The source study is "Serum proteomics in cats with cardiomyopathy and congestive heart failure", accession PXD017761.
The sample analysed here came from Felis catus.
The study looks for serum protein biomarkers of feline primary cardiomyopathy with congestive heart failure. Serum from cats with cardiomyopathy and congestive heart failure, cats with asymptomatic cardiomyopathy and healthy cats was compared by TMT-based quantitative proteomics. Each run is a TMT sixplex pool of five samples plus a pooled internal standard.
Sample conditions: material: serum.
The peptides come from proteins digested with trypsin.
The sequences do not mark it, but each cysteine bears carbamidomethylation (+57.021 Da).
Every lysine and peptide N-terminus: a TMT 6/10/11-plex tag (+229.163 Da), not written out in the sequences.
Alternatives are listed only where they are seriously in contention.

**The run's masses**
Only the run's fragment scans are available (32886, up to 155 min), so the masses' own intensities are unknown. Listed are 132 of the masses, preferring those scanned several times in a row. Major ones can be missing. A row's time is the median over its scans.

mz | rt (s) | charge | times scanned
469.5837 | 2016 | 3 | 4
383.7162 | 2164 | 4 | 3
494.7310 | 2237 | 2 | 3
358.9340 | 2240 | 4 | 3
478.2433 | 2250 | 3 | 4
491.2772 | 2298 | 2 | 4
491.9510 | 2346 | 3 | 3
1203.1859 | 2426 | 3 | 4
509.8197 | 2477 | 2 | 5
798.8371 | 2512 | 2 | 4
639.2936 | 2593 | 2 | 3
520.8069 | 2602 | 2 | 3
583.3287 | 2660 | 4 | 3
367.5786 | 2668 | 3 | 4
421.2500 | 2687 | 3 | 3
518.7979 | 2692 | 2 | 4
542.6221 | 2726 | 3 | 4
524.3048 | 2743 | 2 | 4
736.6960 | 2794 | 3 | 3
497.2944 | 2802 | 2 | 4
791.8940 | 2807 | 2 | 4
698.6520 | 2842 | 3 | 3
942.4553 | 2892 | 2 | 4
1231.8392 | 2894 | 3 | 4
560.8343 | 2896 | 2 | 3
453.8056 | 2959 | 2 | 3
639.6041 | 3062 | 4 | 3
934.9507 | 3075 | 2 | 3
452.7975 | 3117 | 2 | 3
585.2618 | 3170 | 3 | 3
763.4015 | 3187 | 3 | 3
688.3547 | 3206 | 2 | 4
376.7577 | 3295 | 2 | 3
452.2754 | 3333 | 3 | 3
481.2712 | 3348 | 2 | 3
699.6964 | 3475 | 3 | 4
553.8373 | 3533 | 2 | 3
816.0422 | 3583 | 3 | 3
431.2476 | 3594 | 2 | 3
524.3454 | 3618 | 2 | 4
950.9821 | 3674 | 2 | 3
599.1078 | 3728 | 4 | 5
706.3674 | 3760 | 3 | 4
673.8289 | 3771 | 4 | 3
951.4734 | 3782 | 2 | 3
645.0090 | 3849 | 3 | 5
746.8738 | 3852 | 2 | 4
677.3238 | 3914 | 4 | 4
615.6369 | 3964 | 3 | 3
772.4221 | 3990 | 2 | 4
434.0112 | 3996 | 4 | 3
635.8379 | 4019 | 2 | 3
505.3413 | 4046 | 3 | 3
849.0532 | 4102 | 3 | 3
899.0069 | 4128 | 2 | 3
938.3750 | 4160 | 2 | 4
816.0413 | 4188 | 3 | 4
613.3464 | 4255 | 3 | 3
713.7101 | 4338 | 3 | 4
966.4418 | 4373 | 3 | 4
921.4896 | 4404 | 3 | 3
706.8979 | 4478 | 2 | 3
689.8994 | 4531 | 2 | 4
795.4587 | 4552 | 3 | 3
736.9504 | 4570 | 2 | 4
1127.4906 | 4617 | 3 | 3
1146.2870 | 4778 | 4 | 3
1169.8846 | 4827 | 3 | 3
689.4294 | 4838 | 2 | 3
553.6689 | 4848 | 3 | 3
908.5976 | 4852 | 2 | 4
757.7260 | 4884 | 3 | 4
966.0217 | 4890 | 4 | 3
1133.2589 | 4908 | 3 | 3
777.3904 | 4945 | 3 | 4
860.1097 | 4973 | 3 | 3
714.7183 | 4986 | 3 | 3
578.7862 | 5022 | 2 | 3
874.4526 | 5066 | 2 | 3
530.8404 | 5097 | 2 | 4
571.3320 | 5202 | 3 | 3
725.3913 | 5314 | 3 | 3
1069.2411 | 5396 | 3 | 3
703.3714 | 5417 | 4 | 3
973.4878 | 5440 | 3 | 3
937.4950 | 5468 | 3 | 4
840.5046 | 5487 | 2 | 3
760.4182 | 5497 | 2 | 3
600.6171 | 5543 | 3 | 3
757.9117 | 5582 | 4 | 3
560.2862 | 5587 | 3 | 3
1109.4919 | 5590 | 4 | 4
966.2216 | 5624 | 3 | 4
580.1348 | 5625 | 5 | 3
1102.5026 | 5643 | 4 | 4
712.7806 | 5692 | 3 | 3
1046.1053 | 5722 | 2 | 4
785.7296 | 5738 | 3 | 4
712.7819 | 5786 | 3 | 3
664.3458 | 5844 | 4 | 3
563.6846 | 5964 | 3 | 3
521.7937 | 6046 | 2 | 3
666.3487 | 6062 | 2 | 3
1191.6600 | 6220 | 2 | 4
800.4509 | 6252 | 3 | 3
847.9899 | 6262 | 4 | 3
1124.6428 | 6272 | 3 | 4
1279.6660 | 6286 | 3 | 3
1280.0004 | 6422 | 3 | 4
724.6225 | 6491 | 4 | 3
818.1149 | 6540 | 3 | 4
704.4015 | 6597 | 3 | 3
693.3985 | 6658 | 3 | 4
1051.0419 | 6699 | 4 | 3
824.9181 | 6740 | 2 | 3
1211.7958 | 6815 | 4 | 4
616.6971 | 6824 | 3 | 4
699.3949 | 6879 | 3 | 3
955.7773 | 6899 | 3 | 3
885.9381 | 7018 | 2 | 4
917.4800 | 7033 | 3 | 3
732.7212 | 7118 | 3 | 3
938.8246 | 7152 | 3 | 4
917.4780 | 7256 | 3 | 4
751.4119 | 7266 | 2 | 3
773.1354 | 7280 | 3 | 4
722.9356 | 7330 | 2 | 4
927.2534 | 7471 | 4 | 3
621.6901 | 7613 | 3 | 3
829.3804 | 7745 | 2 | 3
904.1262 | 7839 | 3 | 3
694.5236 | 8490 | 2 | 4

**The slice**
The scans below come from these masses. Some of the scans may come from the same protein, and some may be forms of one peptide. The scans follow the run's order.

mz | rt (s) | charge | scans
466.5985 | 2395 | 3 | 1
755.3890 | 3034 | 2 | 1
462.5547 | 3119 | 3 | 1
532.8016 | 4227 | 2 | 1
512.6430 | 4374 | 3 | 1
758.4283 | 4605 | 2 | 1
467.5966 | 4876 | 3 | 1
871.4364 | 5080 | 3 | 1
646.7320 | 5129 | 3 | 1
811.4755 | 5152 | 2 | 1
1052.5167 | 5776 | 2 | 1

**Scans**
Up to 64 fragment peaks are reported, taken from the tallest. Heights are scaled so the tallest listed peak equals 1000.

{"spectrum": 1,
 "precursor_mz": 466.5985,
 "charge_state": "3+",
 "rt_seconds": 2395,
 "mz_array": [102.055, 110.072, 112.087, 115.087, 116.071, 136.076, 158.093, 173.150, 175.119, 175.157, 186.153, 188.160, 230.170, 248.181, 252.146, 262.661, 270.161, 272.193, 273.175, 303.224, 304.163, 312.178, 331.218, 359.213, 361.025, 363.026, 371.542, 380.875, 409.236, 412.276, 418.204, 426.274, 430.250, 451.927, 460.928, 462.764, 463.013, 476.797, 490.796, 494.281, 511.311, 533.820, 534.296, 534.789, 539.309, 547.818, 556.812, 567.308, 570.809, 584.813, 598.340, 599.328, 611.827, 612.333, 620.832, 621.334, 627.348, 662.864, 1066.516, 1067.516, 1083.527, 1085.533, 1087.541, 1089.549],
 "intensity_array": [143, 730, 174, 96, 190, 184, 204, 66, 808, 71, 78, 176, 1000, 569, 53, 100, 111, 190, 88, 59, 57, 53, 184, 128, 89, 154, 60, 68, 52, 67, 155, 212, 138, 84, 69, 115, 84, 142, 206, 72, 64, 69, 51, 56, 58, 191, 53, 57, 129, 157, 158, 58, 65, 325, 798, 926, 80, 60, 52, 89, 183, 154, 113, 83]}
Fragment annotation: 102.055 = immonium E; 112.087 = immonium R-NH3; 136.076 = immonium Y; 158.093 = y1-NH3; 175.119 = y1; 230.170 = cleaved tag; 303.224 = a1; 304.163 = y2; 331.218 = b1; 418.204 = y3; 426.274 = b3++; 460.928 = precursor-NH3+++; 490.796 = b4++; 494.281 = b2; 539.309 = b5-NH3++; 547.818 = b5++; 612.333 = b6++
ID: TYKENER
Confidence in the match: confident

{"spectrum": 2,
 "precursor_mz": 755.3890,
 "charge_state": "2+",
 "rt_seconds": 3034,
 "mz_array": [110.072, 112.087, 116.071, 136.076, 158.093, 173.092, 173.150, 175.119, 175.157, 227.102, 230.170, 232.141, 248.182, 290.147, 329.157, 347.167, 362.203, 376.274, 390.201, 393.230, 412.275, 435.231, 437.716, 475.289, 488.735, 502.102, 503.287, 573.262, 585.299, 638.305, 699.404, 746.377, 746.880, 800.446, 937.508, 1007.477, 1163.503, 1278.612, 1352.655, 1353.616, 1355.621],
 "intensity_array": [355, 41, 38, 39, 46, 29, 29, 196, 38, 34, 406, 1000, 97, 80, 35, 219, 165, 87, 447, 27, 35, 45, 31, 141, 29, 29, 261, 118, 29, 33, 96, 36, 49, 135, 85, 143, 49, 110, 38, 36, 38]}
Fragment annotation: 110.072 = immonium H; 112.087 = immonium R-NH3; 158.093 = y1-NH3; 175.119 = y1; 227.102 = internal PE; 230.170 = cleaved tag; 232.141 = y2; 329.157 = y3-H2O; 347.167 = y3; 362.203 = a1; 390.201 = b1; 435.231 = internal PVTH; 475.289 = a2; 503.287 = b2; 573.262 = y5; 699.404 = b4; 746.377 = precursor-H2O++; 746.880 = precursor-NH3++; 800.446 = b5; 937.508 = b6; 1007.477 = y9; 1278.612 = b9
ID: CLPVTHPEN[Deamidated]GR
Confidence in the match: confident

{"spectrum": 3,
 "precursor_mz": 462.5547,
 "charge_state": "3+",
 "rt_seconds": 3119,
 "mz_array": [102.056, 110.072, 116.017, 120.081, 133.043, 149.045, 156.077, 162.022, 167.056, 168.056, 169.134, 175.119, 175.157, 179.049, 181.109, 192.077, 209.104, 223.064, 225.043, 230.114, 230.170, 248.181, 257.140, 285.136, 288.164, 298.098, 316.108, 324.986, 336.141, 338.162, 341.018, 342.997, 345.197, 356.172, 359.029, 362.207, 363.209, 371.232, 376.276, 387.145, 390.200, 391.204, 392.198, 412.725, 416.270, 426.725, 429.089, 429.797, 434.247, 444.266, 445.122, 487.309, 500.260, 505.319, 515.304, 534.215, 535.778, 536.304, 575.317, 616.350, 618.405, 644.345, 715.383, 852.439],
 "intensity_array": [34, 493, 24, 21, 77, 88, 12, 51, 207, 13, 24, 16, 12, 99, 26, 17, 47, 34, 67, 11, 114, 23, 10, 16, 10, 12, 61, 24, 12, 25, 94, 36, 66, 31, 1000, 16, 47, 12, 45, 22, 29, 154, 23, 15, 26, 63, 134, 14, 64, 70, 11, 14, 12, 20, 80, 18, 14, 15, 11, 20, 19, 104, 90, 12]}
Fragment annotation: 102.056 = immonium E; 110.072 = immonium H; 120.081 = immonium F; 133.043 = immonium C(cam); 179.049 = y1; 230.170 = cleaved tag; 298.098 = y2-H2O; 316.108 = y2; 336.141 = y5++; 345.197 = b1; 356.172 = internal AHF; 387.145 = y3; 416.270 = a2; 426.725 = b6++; 444.266 = b2; 487.309 = a3; 500.260 = b7++; 515.304 = b3; 534.215 = y4; 535.778 = b8++; 616.350 = a4; 644.345 = b4; 715.383 = b5; 852.439 = b6
ID: DVAEAHFAHC
Confidence in the match: confident

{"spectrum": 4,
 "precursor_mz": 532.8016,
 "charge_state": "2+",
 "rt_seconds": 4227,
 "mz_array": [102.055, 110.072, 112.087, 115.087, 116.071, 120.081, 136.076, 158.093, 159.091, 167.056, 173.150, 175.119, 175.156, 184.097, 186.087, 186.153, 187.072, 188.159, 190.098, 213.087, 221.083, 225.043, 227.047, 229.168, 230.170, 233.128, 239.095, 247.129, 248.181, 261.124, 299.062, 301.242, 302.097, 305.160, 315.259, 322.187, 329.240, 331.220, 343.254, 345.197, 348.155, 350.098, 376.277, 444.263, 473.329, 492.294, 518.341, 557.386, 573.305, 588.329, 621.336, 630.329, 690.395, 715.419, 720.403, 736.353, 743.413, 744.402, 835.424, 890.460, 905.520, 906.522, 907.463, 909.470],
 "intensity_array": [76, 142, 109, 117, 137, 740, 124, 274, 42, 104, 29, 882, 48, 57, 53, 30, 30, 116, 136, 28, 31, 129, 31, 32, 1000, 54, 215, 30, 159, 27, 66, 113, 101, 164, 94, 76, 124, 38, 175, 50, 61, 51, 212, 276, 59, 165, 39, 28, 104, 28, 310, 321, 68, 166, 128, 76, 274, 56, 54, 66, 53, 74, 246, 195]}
Fragment annotation: 102.055 = immonium E; 112.087 = immonium R-NH3; 120.081 = immonium F; 158.093 = y1-NH3; 175.119 = y1; 187.072 = internal EG; 230.170 = cleaved tag; 301.242 = a1; 302.097 = internal DEG; 305.160 = y2-NH3; 322.187 = y2; 329.240 = b1; 444.263 = b2; 492.294 = y4; 573.305 = b3; 621.336 = y5; 630.329 = b4; 715.419 = a5; 736.353 = y6; 743.413 = b5
ID: VDEGLFR
Confidence in the match: confident

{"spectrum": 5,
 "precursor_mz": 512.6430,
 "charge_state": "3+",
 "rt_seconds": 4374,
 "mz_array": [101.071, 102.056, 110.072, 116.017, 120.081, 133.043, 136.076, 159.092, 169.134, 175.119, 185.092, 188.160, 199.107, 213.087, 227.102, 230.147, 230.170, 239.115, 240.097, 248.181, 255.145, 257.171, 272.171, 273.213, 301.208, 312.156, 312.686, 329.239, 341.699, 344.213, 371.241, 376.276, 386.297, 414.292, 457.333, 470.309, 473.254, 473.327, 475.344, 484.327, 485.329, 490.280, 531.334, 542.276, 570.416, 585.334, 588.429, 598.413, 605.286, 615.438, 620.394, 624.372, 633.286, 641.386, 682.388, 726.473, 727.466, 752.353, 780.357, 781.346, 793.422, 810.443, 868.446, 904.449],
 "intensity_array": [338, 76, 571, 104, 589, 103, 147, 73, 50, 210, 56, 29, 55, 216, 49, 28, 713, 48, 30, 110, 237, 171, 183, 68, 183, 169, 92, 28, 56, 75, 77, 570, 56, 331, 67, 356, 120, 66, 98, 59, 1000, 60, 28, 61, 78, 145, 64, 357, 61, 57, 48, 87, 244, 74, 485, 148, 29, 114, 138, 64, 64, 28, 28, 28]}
Fragment annotation: 101.071 = immonium Q; 175.119 = y1; 230.170 = cleaved tag; 255.145 = y2-NH3; 272.171 = y2; 273.213 = a1; 301.208 = b1; 312.156 = internal PDV; 341.699 = y6++; 371.241 = y3; 386.297 = a2; 414.292 = b2; 457.333 = a3; 470.309 = y4; 485.329 = b3; 570.416 = a4; 585.334 = y5; 598.413 = b4; 682.388 = y6; 726.473 = b5; 793.422 = y7-NH3; 810.443 = y7
ID: ALALQQPDVVPR
Confidence in the match: confident

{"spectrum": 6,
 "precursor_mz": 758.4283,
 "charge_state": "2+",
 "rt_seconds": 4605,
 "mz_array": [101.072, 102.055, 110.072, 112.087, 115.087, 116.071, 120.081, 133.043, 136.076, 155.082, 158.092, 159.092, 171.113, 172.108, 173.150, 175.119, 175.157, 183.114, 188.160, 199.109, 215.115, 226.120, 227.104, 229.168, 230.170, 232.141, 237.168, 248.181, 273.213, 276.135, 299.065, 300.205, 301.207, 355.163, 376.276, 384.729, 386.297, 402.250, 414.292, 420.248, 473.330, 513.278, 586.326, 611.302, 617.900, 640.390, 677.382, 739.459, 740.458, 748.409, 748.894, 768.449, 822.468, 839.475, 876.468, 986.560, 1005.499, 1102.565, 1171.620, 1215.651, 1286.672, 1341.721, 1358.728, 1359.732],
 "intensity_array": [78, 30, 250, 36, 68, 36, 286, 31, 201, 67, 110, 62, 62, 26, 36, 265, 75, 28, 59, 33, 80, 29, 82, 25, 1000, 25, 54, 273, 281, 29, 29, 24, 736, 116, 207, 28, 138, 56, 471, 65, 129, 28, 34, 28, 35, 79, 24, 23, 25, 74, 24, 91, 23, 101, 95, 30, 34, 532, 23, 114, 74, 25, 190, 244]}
Fragment annotation: 101.072 = immonium Q; 102.055 = immonium E; 112.087 = immonium R-NH3; 120.081 = immonium F; 158.092 = y1-NH3; 171.113 = internal GL; 175.119 = y1; 199.109 = internal PE-CO; 215.115 = y2-NH3; 227.104 = internal PE; 230.170 = cleaved tag; 232.141 = y2; 273.213 = a1; 276.135 = internal FQ; 301.207 = b1; 355.163 = internal PEQ; 386.297 = a2; 402.250 = y4; 414.292 = b2; 513.278 = y5-NH3; 640.390 = b4; 677.382 = y6; 748.409 = y7; 768.449 = b5; 822.468 = b6-NH3; 839.475 = b6; 876.468 = y8; 986.560 = b7; 1005.499 = y9; 1102.565 = y10; 1171.620 = b9; 1215.651 = y11; 1341.721 = b11
ID: ALPEQAFQGLGR
Confidence in the match: confident

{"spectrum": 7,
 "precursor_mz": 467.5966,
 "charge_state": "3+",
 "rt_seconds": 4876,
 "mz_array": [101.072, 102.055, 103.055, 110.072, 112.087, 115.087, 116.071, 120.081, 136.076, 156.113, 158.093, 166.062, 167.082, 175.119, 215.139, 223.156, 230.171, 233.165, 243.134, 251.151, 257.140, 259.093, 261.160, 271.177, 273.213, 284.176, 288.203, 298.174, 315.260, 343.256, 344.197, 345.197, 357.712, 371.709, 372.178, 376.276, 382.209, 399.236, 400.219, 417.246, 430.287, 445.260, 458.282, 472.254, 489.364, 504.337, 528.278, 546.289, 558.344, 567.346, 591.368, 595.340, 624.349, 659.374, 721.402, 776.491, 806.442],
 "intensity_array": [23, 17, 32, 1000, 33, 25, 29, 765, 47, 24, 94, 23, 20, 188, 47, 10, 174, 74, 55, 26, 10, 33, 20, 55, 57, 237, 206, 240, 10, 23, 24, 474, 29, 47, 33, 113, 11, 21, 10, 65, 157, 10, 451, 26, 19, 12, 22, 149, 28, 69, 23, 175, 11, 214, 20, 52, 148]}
Fragment annotation: 102.055 = immonium E; 110.072 = immonium H; 112.087 = immonium R-NH3; 120.081 = immonium F; 158.093 = y1-NH3; 175.119 = y1; 215.139 = internal LE-CO; 223.156 = internal LH-CO; 230.171 = cleaved tag; 233.165 = internal FL-CO; 243.134 = internal LE; 251.151 = internal LH; 259.093 = internal EE; 261.160 = internal FL; 271.177 = y2-NH3; 288.203 = y2; 298.174 = b3++; 345.197 = b1; 371.709 = b4++; 372.178 = internal LEE; 399.236 = y3-H2O; 400.219 = y3-NH3; 417.246 = y3; 430.287 = a2; 458.282 = b2; 472.254 = y7++; 528.278 = y4-H2O; 546.289 = y4; 567.346 = a3; 595.340 = b3; 659.374 = y5; 806.442 = y6
ID: DLHFLEELR
Confidence in the match: confident

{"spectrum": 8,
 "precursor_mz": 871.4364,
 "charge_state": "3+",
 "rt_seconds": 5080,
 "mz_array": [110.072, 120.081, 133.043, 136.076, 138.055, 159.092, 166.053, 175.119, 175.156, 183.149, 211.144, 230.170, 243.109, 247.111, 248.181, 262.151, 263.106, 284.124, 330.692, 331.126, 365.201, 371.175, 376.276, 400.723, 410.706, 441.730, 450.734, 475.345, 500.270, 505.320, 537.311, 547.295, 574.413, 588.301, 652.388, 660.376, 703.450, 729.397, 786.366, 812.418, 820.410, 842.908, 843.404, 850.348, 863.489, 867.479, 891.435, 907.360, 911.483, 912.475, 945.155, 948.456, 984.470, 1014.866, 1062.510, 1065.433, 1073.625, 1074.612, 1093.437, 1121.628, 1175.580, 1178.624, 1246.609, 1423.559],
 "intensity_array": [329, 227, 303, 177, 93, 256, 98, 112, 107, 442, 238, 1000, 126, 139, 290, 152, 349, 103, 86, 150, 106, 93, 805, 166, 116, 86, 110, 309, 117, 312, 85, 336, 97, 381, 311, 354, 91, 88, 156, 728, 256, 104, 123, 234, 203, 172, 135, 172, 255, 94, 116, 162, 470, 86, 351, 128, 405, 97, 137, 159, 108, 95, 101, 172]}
Fragment annotation: 133.043 = immonium C(cam); 159.092 = immonium W; 230.170 = cleaved tag; 331.126 = internal TND; 371.175 = internal PIC; 376.276 = y1; 475.345 = y2; 537.311 = y7++; 574.413 = y3; 703.450 = y4; 850.348 = b5; 863.489 = y5; 907.360 = b6; 1073.625 = y7; 1093.437 = b7; 1423.559 = b10
ID: ECESDGWTNDIPICEVVK as its M+3 isotope
Confidence in the match: fairly confident

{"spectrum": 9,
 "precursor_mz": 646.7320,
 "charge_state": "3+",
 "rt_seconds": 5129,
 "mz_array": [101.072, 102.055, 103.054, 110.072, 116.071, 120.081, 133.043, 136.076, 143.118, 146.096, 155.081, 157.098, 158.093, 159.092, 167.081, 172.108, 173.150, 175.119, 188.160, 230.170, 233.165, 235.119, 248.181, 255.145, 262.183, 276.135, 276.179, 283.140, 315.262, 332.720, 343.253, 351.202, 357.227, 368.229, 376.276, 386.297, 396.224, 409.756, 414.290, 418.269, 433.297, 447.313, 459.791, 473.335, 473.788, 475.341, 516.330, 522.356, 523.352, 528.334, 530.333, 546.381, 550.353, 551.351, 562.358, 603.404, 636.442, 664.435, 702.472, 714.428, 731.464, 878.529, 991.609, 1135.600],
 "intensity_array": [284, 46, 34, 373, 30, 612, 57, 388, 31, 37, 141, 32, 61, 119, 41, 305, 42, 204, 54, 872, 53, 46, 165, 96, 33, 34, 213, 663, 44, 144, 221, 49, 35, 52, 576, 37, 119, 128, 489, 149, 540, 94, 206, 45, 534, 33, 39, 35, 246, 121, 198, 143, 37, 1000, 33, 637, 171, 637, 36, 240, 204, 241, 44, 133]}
Fragment annotation: 101.072 = immonium Q; 110.072 = immonium H; 120.081 = immonium F; 155.081 = internal PG; 230.170 = cleaved tag; 276.135 = internal FQ; 276.179 = b3++; 283.140 = internal PGQ; 315.262 = a1; 332.720 = b4++; 343.253 = b1; 376.276 = y1; 386.297 = a2; 396.224 = internal LPGQ; 409.756 = b6++; 414.290 = b2; 433.297 = y2; 473.788 = b7++; 523.352 = a3; 530.333 = b8++; 546.381 = y3; 551.351 = b3; 603.404 = y4; 636.442 = a4; 664.435 = b4; 714.428 = y5-NH3; 731.464 = y5; 878.529 = y6; 991.609 = y7
ID: LAHLPGQLFQGLGK as its M+1 isotope
Confidence in the match: confident

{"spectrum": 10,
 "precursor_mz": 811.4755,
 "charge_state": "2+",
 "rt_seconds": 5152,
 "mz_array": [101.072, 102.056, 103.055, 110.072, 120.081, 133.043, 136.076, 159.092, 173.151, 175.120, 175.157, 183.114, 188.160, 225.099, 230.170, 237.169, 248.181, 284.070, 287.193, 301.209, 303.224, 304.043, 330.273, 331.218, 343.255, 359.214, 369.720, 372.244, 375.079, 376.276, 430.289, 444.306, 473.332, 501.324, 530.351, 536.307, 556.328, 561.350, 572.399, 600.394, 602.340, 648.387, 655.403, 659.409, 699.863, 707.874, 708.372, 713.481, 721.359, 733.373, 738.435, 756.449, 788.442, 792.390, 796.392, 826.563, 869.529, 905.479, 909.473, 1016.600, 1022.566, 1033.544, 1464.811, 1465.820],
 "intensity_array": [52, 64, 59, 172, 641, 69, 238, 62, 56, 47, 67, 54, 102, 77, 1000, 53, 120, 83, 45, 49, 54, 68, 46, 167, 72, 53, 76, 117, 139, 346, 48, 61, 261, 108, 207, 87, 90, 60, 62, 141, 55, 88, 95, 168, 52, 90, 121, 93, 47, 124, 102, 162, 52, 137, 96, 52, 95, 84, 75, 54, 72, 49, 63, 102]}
Fragment annotation: 102.056 = immonium E; 133.043 = immonium C(cam); 230.170 = cleaved tag; 303.224 = a1; 331.218 = b1; 376.276 = y1; 444.306 = b2; 473.332 = a3; 501.324 = b3; 536.307 = y2; 572.399 = a4; 600.394 = b4; 713.481 = b5; 796.392 = y4; 826.563 = b6; 909.473 = y5; 1022.566 = y6
ID: TLGVIIMECK
Confidence in the match: confident

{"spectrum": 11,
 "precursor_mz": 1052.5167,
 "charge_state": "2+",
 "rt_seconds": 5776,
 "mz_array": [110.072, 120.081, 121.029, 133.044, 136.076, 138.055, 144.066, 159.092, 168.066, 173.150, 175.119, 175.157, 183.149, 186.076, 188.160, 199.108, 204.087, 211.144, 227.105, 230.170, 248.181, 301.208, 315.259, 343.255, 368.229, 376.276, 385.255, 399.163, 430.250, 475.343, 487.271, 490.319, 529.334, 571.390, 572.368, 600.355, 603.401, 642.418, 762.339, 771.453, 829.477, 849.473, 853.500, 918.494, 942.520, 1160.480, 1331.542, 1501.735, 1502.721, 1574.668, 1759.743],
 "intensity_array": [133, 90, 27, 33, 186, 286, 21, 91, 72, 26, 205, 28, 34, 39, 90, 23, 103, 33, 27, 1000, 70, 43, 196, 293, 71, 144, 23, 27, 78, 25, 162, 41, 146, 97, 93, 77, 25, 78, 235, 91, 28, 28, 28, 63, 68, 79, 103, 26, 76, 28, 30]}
Fragment annotation: 133.044 = immonium C(cam); 159.092 = immonium W; 175.119 = y1; 230.170 = cleaved tag; 315.259 = a1; 343.255 = b1; 368.229 = y3-NH3; 385.255 = y3; 399.163 = internal PWD; 529.334 = b2; 642.418 = b3; 762.339 = y6; 771.453 = b4; 942.520 = b6; 1160.480 = y9; 1331.542 = y11; 1759.743 = y14
ID: LWLEGNPWDCGCPLR as its M+2 isotope
Confidence in the match: confident

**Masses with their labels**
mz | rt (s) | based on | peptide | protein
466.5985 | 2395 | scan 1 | TYKENER | CFH
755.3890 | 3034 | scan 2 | CLPVTHPEN[Deamidated]GR | CFH
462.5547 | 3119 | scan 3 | DVAEAHFAHC | IGFALS
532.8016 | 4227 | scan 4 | VDEGLFR | IGFALS
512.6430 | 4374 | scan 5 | ALALQQPDVVPR | IGFALS
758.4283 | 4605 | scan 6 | ALPEQAFQGLGR | IGFALS
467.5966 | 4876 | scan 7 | DLHFLEELR | IGFALS
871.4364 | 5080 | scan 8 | ECESDGWTNDIPICEVVK as its M+3 isotope | CFH
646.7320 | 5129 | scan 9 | LAHLPGQLFQGLGK as its M+1 isotope | IGFALS
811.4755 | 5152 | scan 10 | TLGVIIMECK | CFH
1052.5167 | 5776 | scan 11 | LWLEGNPWDCGCPLR as its M+2 isotope | IGFALS

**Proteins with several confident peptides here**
- Scans 1, 2, 8 and 10: 4 peptides of Sushi domain-containing protein (CFH, A0ABI7ZF47). These scans cover residues 58-67, 128-156 and 226-232 of its 1181 residues.
- Scans 3, 4, 5, 6, 7, 9 and 11: 7 peptides of Insulin like growth factor binding protein acid labile subunit (IGFALS, A0ABI7WBJ0). These scans cover residues 328-334, 479-487, 543-554, 613-626, 698-712, 716-727 and 763-772 of its 772 residues.